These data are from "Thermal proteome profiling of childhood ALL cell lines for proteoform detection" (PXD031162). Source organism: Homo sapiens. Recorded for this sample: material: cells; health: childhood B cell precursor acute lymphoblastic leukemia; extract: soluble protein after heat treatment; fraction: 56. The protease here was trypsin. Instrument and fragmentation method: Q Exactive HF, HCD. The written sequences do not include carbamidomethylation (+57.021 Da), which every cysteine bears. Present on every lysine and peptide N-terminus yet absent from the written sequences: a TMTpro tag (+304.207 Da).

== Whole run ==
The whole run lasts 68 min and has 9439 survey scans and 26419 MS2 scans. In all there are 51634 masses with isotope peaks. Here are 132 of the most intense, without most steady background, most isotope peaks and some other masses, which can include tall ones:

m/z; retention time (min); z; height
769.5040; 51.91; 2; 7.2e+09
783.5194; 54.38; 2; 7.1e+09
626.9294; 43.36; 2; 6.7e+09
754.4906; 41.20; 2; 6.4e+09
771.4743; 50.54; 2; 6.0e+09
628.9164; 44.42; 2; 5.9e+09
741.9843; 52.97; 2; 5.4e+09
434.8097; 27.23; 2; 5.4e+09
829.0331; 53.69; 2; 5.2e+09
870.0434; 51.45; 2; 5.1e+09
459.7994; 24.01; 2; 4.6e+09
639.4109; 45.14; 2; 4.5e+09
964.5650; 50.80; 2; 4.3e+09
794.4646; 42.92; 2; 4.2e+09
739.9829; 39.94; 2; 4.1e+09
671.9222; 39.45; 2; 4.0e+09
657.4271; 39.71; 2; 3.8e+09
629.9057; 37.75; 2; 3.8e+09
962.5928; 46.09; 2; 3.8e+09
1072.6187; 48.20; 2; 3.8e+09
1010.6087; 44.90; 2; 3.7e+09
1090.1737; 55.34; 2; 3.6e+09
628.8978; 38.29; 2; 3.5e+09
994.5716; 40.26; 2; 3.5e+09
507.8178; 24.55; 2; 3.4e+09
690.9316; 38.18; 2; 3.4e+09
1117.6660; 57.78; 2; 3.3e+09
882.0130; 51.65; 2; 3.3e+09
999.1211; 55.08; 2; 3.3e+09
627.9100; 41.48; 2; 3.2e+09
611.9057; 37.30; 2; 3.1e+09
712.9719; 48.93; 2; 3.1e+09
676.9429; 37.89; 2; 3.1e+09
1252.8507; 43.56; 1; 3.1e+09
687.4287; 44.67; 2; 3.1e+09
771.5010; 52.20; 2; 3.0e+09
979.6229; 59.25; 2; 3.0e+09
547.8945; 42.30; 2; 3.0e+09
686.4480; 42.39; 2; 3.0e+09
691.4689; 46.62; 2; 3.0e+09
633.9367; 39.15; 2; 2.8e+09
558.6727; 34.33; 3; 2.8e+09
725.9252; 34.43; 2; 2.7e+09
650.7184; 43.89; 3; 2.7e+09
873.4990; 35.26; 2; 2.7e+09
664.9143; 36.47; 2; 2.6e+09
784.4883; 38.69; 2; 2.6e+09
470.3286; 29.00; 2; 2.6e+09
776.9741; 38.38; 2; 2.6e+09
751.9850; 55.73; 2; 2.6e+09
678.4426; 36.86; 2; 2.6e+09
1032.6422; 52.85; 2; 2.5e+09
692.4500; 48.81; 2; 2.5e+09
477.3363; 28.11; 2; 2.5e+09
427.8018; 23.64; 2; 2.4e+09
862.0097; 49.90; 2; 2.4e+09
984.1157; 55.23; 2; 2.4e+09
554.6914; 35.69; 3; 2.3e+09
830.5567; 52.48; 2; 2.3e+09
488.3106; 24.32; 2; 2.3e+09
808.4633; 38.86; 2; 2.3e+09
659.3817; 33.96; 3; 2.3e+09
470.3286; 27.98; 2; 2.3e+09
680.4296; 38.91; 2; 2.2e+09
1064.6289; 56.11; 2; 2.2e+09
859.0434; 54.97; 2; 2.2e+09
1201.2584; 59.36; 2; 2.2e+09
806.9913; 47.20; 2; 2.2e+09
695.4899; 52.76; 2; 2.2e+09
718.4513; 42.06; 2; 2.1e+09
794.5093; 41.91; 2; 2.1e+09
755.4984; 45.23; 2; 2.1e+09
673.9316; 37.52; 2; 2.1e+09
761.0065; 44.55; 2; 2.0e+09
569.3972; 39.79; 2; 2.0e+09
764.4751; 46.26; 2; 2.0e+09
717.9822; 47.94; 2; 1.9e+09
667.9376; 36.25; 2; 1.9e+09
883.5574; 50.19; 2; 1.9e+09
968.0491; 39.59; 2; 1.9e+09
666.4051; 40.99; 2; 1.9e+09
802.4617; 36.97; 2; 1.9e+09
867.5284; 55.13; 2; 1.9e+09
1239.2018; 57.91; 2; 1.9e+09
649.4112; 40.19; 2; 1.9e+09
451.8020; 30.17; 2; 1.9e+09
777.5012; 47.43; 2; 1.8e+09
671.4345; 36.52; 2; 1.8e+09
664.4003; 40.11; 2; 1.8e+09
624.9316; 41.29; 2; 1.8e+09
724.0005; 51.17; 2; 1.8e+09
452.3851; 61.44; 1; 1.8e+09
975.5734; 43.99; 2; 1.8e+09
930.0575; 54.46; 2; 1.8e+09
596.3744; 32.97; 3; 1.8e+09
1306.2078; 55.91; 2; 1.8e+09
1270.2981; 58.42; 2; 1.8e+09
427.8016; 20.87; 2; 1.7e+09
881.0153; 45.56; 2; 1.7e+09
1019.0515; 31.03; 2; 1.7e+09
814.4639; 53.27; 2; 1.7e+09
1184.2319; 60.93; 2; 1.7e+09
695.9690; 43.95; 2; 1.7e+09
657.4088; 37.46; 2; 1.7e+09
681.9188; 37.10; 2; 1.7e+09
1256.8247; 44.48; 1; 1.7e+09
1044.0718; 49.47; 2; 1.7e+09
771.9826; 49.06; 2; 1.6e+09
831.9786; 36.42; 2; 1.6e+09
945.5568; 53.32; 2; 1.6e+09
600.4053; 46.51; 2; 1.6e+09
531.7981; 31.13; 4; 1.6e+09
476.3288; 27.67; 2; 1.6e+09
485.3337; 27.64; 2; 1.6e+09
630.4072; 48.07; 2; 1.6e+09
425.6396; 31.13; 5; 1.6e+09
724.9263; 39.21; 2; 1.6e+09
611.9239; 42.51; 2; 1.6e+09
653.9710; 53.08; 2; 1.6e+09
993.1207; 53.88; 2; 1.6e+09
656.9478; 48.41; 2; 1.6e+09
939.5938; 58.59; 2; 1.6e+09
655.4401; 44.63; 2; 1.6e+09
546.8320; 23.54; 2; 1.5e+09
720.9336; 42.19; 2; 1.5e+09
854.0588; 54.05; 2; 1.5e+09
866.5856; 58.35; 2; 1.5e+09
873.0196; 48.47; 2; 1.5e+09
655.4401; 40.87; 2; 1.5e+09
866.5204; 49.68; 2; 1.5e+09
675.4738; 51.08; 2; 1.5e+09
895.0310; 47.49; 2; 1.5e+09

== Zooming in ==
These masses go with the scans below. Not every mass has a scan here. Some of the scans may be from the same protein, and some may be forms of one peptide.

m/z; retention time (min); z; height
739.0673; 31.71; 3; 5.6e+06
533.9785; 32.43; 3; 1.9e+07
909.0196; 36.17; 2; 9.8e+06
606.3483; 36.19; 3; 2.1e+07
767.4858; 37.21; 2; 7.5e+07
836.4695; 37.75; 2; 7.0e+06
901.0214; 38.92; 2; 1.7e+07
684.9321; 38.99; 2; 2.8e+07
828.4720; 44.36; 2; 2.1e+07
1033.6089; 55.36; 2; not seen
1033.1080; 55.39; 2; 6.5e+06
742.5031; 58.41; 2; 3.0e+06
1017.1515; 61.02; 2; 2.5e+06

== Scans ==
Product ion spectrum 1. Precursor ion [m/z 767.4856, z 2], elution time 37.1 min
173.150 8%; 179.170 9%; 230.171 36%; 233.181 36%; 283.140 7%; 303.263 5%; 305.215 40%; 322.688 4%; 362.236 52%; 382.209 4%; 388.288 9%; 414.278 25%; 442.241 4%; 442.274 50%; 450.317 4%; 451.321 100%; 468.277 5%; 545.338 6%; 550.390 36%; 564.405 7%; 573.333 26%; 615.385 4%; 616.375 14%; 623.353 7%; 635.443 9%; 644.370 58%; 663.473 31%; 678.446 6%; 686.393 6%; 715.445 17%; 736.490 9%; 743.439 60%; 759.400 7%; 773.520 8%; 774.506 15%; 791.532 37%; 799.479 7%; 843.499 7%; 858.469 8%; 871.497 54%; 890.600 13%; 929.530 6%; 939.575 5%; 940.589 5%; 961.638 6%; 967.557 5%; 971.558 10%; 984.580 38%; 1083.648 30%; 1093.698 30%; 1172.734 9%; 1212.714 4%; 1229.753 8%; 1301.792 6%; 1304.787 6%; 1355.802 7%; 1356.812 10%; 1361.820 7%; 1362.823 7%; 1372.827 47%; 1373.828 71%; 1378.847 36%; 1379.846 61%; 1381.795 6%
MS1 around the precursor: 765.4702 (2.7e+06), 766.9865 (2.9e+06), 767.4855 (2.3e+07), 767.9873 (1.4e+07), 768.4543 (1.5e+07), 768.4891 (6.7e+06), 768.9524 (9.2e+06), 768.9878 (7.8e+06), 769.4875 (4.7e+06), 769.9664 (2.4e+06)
Proposed sequence: GPNAVQLVK
Confidence: 99%
Also possible: n/a
Peak assignments: 451.32 [y_1]; 743.44 [b_5]; 644.37 [b_4]; 871.50 [b_6]; 362.24 [b_1]; 305.22 [whole tag]; 984.58 [b_7]; 791.53 [y_4]; 550.39 [y_2]; 663.47 [y_3]; 1083.65 [b_8]; 573.33 [b_3]; 715.45 [a_5]; 774.51 [y_4-NH3]; 616.38 [a_4]; 890.60 [y_5]; 1172.73 [y_8]; 773.52 [y_4-H2O]; 283.14 [internal PNA]; 623.35 [internal PNAVQL]; 843.50 [a_6]; 961.64 [y_6]; 545.34 [a_3]; 967.56 [b_7-NH3]; 382.21 [internal PNAV]
Likely co-fragmented peptide: HPFLTALK, 2+, precursor 767.99. Ions: 564.41 [y_2]; 635.44 [y_3]; 686.39 [b_3]; 736.49 [y_4]; 799.48 [b_4]; 971.56 [b_6]; 1093.70 [y_7]

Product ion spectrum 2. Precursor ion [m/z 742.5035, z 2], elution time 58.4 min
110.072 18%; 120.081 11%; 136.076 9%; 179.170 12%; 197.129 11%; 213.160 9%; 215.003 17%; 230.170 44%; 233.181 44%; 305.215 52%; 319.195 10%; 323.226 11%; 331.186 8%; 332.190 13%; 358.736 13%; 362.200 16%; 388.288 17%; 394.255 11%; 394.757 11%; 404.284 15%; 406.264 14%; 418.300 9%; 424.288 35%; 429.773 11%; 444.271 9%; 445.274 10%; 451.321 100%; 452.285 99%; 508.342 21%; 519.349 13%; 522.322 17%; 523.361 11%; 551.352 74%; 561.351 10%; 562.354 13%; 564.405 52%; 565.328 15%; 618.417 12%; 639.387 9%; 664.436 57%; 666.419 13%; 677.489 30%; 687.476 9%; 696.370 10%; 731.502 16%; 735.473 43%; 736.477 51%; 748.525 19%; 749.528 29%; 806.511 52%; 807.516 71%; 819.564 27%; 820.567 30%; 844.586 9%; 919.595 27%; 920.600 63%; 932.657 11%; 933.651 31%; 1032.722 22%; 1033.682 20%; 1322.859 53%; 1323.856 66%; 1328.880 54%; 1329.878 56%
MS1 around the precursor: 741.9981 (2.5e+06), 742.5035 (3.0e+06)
Proposed sequence: FVLAALLK at M+1
Confidence: 99%
Also possible: n/a
Peak assignments: 451.32 [y_1]; 452.29 [b_1]; 551.35 [b_2]; 807.52 [b_5 iso1]; 920.60 [b_6 iso1]; 664.44 [b_3]; 305.22 [whole tag]; 806.51 [b_5]; 564.41 [y_2]; 736.48 [b_4 iso1]; 735.47 [b_4]; 424.29 [a_1]; 820.57 [y_5 iso1]; 677.49 [y_3]; 749.53 [y_4 iso1]; 819.56 [y_5]; 919.60 [b_6]; 748.53 [y_4]; 731.50 [y_4-NH3]; 120.08 [F immonium]; 932.66 [y_6]; 523.36 [a_2]

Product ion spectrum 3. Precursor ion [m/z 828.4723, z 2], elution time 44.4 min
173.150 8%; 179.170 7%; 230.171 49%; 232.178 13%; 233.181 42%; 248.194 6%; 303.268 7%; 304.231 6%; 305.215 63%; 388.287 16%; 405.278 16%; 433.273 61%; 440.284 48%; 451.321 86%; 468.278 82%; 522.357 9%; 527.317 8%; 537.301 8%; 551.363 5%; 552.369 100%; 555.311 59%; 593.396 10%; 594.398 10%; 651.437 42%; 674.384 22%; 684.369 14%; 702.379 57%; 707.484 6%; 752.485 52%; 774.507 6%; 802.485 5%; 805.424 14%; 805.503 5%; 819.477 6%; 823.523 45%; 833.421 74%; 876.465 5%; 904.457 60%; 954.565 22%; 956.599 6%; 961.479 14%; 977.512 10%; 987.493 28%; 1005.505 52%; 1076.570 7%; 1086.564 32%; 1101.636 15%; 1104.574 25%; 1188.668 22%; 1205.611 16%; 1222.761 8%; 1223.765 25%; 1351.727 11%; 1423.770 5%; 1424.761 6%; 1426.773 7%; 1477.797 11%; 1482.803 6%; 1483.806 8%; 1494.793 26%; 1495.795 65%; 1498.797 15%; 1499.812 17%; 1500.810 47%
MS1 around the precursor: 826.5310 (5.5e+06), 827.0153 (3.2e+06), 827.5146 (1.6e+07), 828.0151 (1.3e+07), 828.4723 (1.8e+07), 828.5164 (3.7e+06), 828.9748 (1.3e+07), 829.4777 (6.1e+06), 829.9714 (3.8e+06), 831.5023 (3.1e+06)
Proposed sequence: YSFMATVTK
Confidence: 99%
Also possible: n/a
Peak assignments: 552.37 [y_2]; 451.32 [y_1]; 468.28 [b_1]; 833.42 [b_4]; 305.22 [whole tag]; 904.46 [b_5]; 555.31 [b_2]; 702.38 [b_3]; 1005.51 [b_6]; 752.49 [y_4]; 440.28 [a_1]; 823.52 [y_5]; 651.44 [y_3]; 1086.56 [b_7-H2O]; 987.49 [b_6-H2O]; 1104.57 [b_7]; 1188.67 [y_8]; 674.38 [a_3]; 954.57 [y_6]; 1205.61 [b_8]; 1101.64 [y_7]; 684.37 [b_3-H2O]; 805.42 [a_4]; 977.51 [a_6]; 527.32 [a_2]; 537.30 [b_2-H2O]; 876.47 [a_5]

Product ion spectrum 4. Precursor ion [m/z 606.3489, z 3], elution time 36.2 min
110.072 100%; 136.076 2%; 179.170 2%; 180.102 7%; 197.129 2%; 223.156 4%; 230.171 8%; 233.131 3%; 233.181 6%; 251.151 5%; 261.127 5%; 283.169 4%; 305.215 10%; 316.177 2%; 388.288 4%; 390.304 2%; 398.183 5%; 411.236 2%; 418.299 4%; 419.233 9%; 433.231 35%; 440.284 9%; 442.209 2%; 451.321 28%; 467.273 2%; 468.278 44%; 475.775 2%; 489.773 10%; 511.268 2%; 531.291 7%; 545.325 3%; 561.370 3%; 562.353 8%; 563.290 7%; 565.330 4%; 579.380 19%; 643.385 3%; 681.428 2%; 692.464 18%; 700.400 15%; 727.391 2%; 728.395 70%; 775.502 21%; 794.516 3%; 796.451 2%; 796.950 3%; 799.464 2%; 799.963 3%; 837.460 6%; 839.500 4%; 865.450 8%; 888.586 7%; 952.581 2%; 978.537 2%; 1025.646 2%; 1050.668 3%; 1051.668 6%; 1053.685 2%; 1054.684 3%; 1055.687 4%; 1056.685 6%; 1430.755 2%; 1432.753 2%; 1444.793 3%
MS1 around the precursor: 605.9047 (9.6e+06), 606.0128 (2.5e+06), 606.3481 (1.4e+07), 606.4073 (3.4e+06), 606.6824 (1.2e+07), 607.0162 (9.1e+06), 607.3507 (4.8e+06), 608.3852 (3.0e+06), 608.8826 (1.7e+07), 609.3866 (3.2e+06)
Proposed sequence: YPYHLM(ox)LQK
Confidence: 99%
Also possible: n/a
Peak assignments: 110.07 [H immonium]; 728.40 [b_3]; 468.28 [b_1]; 433.23 [b_4++]; 451.32 [y_1]; 775.50 [y_4-CH4SO]; 579.38 [y_2]; 692.46 [y_3]; 700.40 [a_3]; 489.77 [b_5++]; 305.22 [whole tag]; 440.28 [a_1]; 865.45 [b_4]; 562.35 [y_2-NH3]; 888.59 [y_5-CH4SO]; 563.29 [b_6++]; 837.46 [a_4]; 261.13 [internal LM(ox)]; 398.18 [internal PYH]; 251.15 [internal HL]; 223.16 [internal HL-CO]; 839.50 [y_4]; 565.33 [b_2]; 561.37 [y_2-H2O]; 233.13 [internal LM(ox)-CO]; 545.33 [y_6++]; 952.58 [y_5]; 978.54 [b_5]; 511.27 [internal PYHL]; 136.08 [Y immonium]; 1025.65 [y_6-CH4SO]

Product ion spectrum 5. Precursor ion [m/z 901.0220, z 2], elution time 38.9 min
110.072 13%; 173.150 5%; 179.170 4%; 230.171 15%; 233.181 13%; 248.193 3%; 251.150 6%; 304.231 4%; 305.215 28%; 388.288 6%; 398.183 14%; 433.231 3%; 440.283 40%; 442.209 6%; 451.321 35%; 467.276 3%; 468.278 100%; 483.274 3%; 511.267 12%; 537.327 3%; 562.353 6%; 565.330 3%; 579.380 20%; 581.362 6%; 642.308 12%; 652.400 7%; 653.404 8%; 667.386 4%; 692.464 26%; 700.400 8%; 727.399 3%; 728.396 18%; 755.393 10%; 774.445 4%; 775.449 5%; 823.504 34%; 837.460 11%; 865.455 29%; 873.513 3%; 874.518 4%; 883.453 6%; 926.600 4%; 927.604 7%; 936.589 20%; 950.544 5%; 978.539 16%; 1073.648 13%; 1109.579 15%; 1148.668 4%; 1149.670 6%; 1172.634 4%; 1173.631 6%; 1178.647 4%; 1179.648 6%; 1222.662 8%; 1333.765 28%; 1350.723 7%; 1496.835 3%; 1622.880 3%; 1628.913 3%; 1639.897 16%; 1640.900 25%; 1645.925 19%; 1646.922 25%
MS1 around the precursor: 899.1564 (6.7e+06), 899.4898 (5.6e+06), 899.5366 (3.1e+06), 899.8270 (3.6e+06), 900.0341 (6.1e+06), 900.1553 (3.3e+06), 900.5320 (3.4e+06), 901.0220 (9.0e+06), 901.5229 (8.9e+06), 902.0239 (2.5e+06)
Relative to scan 4, the neutral mass is about 16.00 Da lighter. The peaks in common include that scan's b_2, b_3, b_4, b_4++, b_5, y_1, y_2 and y_3. Moved by the same mass, divided by the ion's charge: scan 4's y_4 to 823.50, y_5 to 936.59, y_6++ to 537.33.
Proposed sequence: YPYHLMLQK
Confidence: 99%
Also possible: n/a
Peak assignments: 468.28 [b_1]; 440.28 [a_1]; 451.32 [y_1]; 823.50 [y_4]; 865.46 [b_4]; 305.22 [whole tag]; 1333.77 [y_8]; 692.46 [y_3]; 936.59 [y_5]; 579.38 [y_2]; 728.40 [b_3]; 978.54 [b_5]; 1109.58 [b_6]; 398.18 [internal PYH]; 110.07 [H immonium]; 1073.65 [y_6]; 511.27 [internal PYHL]; 642.31 [internal PYHLM]; 837.46 [a_4]; 755.39 [internal PYHLML]; 1222.66 [b_7]; 700.40 [a_3]; 1350.72 [b_8]; 251.15 [internal HL]; 562.35 [y_2-NH3]; 950.54 [a_5]; 667.39 [y_8++]; 433.23 [b_4++]; 565.33 [b_2]; 537.33 [y_6++]

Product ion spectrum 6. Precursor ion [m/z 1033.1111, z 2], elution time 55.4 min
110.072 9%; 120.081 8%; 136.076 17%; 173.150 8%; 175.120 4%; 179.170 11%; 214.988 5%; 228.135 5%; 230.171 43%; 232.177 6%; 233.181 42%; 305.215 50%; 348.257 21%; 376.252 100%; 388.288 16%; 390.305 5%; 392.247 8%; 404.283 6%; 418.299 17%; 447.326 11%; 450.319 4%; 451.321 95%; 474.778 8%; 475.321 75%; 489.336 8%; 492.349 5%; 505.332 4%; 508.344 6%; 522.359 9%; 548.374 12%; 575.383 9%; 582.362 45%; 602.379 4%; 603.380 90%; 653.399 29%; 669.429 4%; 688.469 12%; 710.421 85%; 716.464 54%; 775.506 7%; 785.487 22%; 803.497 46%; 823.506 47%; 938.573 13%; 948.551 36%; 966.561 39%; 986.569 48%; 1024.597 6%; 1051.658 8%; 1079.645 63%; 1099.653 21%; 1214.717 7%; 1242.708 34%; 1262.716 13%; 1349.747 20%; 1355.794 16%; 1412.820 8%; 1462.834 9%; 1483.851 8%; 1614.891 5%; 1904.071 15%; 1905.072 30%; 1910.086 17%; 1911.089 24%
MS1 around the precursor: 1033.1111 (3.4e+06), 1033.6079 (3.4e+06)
Proposed sequence: AVQLSYLYLGAMK
Confidence: 99%
Also possible: n/a
Peak assignments: 376.25 [b_1]; 451.32 [y_1]; 603.38 [b_3]; 710.42 [y_4]; 475.32 [b_2]; 1079.65 [b_7]; 716.46 [b_4]; 305.22 [whole tag]; 986.57 [y_6]; 823.51 [y_5]; 803.50 [b_5]; 582.36 [y_2]; 966.56 [b_6]; 948.55 [b_6-H2O]; 1242.71 [b_8]; 653.40 [y_3]; 785.49 [b_5-H2O]; 348.26 [a_1]; 1099.65 [y_7]; 1349.75 [y_9]; 136.08 [Y immonium]; 1355.79 [b_9]; 1262.72 [y_8]; 688.47 [a_4]; 447.33 [a_2]; 1462.83 [y_10]; 575.38 [a_3]; 1483.85 [b_11]; 1412.82 [b_10]; 1214.72 [a_8]; 775.51 [a_5]; 1024.60 [precursor-NH3++]; 228.14 [internal VQ]; 1614.89 [b_12]

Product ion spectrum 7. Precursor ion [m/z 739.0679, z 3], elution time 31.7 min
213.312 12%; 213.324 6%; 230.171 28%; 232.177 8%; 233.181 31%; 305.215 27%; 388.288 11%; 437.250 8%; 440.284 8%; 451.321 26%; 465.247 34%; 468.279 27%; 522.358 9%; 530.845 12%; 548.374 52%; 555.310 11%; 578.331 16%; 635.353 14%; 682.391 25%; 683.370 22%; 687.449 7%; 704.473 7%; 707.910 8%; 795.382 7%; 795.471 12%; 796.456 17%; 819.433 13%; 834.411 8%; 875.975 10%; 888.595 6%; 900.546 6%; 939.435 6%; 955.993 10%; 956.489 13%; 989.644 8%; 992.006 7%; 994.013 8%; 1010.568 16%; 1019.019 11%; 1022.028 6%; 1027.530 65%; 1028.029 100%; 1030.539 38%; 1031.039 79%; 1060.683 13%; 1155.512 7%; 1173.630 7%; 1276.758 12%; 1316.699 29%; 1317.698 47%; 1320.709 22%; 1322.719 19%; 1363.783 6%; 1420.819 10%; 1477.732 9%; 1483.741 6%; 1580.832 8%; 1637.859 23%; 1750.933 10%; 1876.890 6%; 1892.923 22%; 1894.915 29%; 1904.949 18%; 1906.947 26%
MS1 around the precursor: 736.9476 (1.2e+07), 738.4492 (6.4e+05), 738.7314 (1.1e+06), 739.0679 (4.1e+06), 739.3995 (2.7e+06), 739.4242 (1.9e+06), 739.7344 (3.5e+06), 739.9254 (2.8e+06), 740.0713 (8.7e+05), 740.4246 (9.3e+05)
Proposed sequence: CLGCGSSEATALRPK
Confidence: 99%
Also possible: n/a
Peak assignments: 548.37 [y_2]; 465.25 [b_1]; 305.22 [whole tag]; 451.32 [y_1]; 682.39 [y_10++]; 1637.86 [y_13]; 578.33 [b_2]; 635.35 [b_3]; 819.43 [y_13++]; 1060.68 [y_7]; 1276.76 [y_9]; 530.85 [y_7++]; 1420.82 [y_11]; 1750.93 [y_14]; 875.98 [y_14++]; 437.25 [a_1]; 1580.83 [y_12]; 834.41 [b_13++]; 989.64 [y_6]; 687.45 [y_3-NH3]; 795.38 [b_4]; 704.47 [y_3]; 1155.51 [b_8]; 939.44 [b_6]; 1363.78 [y_10]; 888.60 [y_5]

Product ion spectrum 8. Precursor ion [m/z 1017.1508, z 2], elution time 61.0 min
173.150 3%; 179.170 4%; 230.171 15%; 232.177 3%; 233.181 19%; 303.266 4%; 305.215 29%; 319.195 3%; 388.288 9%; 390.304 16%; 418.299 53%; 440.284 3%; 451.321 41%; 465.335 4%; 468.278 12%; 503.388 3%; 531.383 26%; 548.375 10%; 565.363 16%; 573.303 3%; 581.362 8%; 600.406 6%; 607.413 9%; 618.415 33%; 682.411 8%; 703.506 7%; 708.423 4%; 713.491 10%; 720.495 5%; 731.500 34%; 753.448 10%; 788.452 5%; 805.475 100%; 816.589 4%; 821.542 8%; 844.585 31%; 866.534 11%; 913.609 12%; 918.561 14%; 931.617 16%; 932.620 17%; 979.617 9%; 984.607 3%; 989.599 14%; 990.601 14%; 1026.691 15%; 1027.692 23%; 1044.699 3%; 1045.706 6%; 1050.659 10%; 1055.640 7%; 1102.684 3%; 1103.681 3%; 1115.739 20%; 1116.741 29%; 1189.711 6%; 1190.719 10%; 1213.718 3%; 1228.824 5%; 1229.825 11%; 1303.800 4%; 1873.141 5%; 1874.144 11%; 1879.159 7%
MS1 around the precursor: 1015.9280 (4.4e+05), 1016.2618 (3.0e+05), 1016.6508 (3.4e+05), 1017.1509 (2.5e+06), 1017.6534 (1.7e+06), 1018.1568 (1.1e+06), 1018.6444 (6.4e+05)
Proposed sequence: LLSLISIALPE(me)NK
Confidence: 90%
Also possible: n/a
Peak assignments: 805.48 [y_4]; 418.30 [b_1]; 451.32 [y_1]; 731.50 [b_4]; 618.42 [b_3]; 844.59 [b_5]; 305.22 [whole tag]; 531.38 [b_2]; 1115.74 [b_8]; 932.62 [b_6 iso1]; 931.62 [b_6]; 565.36 [y_2]; 390.30 [a_1]; 1026.69 [b_7-H2O]; 918.56 [y_5]; 990.60 [y_6 iso1]; 989.60 [y_6]; 913.61 [b_6-H2O]; 713.49 [b_4-H2O]; 703.51 [a_4]; 1189.71 [y_8]; 600.41 [b_3-H2O]; 1228.82 [b_9]; 788.45 [y_4-NH3]; 708.42 [y_3]; 816.59 [a_5]; 1103.68 [y_7 iso1]; 1044.70 [b_7]; 503.39 [a_2]; 1102.68 [y_7]

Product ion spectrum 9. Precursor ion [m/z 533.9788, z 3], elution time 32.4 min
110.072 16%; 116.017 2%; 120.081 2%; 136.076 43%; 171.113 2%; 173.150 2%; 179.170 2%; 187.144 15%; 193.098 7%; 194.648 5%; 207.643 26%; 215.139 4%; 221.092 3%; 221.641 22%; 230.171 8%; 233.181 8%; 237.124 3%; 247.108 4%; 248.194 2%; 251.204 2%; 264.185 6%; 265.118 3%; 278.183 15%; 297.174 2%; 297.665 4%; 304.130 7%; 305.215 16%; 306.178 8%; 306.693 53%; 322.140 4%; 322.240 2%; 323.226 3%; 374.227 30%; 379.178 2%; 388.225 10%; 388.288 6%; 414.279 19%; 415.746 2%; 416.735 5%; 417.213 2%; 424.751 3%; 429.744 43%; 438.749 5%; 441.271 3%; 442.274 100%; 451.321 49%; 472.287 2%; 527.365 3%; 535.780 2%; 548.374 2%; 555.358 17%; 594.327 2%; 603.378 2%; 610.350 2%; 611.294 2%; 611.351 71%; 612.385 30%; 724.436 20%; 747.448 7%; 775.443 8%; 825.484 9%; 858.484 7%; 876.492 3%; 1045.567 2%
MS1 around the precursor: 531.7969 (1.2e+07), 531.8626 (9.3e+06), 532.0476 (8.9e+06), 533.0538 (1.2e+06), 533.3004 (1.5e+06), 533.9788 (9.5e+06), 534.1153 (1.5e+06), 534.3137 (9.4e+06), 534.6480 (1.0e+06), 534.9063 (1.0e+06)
Proposed sequence: HLGYTLCK
Confidence: 99%
Also possible: n/a
Peak assignments: 442.27 [b_1]; 611.35 [y_2]; 306.69 [b_3++]; 451.32 [y_1]; 429.74 [b_5-H2O++]; 136.08 [Y immonium]; 612.39 [b_3]; 221.64 [b_1++]; 724.44 [y_3]; 414.28 [a_1]; 555.36 [b_2]; 305.22 [whole tag]; 110.07 [H immonium]; 278.18 [b_2++]; 187.14 [internal TL-CO]; 388.23 [b_4++]; 825.48 [y_4]; 306.18 [y_2++]; 775.44 [b_4]; 304.13 [internal GYT-H2O]; 747.45 [a_4]; 193.10 [internal GY-CO]; 858.48 [b_5-H2O]; 438.75 [b_5++]; 247.11 [internal YT-H2O]; 215.14 [internal TL]; 322.14 [internal GYT]; 297.67 [y_2-NH3++]; 237.12 [internal YT-CO]; 221.09 [internal GY]; 527.37 [a_2]; 876.49 [b_5]; 265.12 [internal YT]; 1045.57 [y_6]; 594.33 [y_2-NH3]; 171.11 [internal LG]

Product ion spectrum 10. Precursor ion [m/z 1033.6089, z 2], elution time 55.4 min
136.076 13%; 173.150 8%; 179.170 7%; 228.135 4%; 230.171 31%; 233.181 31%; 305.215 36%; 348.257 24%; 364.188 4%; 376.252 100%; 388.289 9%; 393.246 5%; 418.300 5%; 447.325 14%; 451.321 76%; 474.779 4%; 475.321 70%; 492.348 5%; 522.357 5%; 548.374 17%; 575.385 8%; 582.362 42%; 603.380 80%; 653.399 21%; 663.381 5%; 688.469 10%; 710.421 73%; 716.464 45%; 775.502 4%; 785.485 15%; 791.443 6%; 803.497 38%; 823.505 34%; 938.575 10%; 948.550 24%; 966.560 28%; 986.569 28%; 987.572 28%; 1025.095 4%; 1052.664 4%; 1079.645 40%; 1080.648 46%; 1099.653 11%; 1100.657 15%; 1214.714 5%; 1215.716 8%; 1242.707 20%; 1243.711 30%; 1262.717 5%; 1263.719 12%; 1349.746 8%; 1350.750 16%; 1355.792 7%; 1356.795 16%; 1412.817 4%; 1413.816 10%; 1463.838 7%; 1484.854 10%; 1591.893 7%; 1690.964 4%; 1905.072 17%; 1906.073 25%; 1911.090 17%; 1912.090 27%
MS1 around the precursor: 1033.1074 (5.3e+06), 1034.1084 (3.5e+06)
Proposed sequence: AVQLSYLYLGAMK at M+1
Confidence: 99%
Also possible: n/a
Peak assignments: 376.25 [b_1]; 603.38 [b_3]; 451.32 [y_1]; 710.42 [y_4]; 475.32 [b_2]; 1080.65 [b_7 iso1]; 716.46 [b_4]; 582.36 [y_2]; 1079.65 [b_7]; 803.50 [b_5]; 305.22 [whole tag]; 823.51 [y_5]; 1243.71 [b_8 iso1]; 986.57 [y_6]; 987.57 [y_6 iso1]; 966.56 [b_6]; 948.55 [b_6-H2O]; 348.26 [a_1]; 653.40 [y_3]; 1242.71 [b_8]; 1350.75 [y_9 iso1]; 1356.80 [b_9 iso1]; 785.49 [b_5-H2O]; 1100.66 [y_7 iso1]; 447.33 [a_2]; 136.08 [Y immonium]; 1263.72 [y_8 iso1]; 1099.65 [y_7]; 1413.82 [b_10 iso1]; 688.47 [a_4]; 1215.72 [a_8 iso1]; 575.39 [a_3]; 1349.75 [y_9]; 1355.79 [b_9]; 1214.71 [a_8]; 1262.72 [y_8]; 1412.82 [b_10]; 364.19 [internal LSY]; 228.14 [internal VQ]; 775.50 [a_5]

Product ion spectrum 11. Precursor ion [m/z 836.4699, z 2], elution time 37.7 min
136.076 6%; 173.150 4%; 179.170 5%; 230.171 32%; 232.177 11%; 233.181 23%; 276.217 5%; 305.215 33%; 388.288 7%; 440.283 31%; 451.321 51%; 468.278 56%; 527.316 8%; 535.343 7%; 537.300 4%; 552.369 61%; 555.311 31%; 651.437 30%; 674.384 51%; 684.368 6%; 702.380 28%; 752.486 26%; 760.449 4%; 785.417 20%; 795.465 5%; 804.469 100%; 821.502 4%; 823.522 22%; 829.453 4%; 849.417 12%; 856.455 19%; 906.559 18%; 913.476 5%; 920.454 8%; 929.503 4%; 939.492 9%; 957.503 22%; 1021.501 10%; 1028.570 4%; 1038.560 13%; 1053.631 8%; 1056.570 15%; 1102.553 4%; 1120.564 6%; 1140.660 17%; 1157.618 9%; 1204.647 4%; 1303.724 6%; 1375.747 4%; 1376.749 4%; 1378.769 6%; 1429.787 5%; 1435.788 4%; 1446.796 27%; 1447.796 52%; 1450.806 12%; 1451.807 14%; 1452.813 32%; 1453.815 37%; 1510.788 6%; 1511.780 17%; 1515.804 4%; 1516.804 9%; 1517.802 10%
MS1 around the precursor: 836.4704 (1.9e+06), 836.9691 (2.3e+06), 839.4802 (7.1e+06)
Compared with scan 3, this peptide measures about 16.00 Da heavier. Shared peaks include that scan's b_1, b_2, b_3, y_1, y_2, y_3, y_4 and y_5. Moved by the same mass: that scan's b_4 to 849.42, b_5 to 920.45, b_6 to 1021.50, b_7 to 1120.56.
Proposed sequence: YSFM(ox)ATVTK
Confidence: 99%
Also possible: n/a
Peak assignments: 804.47 [precursor-CH4SO++]; 552.37 [y_2]; 468.28 [b_1]; 674.38 [a_3]; 451.32 [y_1]; 305.22 [whole tag]; 555.31 [b_2]; 440.28 [a_1]; 651.44 [y_3]; 702.38 [b_3]; 752.49 [y_4]; 957.50 [b_6-CH4SO]; 823.52 [y_5]; 785.42 [b_4-CH4SO]; 856.46 [b_5-CH4SO]; 906.56 [y_6-CH4SO]; 1140.66 [y_8-CH4SO]; 1056.57 [b_7-CH4SO]; 849.42 [b_4]; 1021.50 [b_6]; 1157.62 [b_8-CH4SO]; 920.45 [b_5]; 1053.63 [y_7-CH4SO]; 527.32 [a_2]; 535.34 [y_2-NH3]; 136.08 [Y immonium]; 1120.56 [b_7]; 684.37 [b_3-H2O]; 1102.55 [b_7-H2O]; 537.30 [b_2-H2O]

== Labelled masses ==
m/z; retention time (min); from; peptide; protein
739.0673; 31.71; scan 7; CLGCGSSEATALRPK; HERC1
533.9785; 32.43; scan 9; HLGYTLCK; HUWE1
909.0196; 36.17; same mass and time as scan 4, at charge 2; YPYHLM(ox)LQK; HUWE1
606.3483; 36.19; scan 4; YPYHLM(ox)LQK; HUWE1
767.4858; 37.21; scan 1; GPNAVQLVK; HUWE1
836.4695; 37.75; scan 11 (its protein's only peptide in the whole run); YSFM(ox)ATVTK; AHCYL1 (rests on one peptide)
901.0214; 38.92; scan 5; YPYHLMLQK; HUWE1
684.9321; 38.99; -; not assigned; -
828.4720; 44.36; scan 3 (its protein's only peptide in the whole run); YSFMATVTK; AHCYL1 (rests on one peptide)
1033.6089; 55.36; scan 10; AVQLSYLYLGAMK at M+1; HERC1
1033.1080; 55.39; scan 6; AVQLSYLYLGAMK; HERC1
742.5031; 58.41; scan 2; FVLAALLK at M+1; HERC1
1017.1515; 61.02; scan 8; LLSLISIALPE(me)NK; HUWE1

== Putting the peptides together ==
- Scans 1, 4, 5, 8 and 9: 4 peptides of E3 ubiquitin-protein ligase HUWE1 (HUWE1, Q7Z6Z7). These scans cover residues 1148-1156, 1918-1926, 3456-3468 and 3629-3636 of its 4374 residues.
- Scans 2, 6, 7 and 10: 3 peptides of Probable E3 ubiquitin-protein ligase HERC1 (HERC1, Q15751). These scans cover residues 643-657, 1266-1273 and 2505-2517 of its 4861 residues.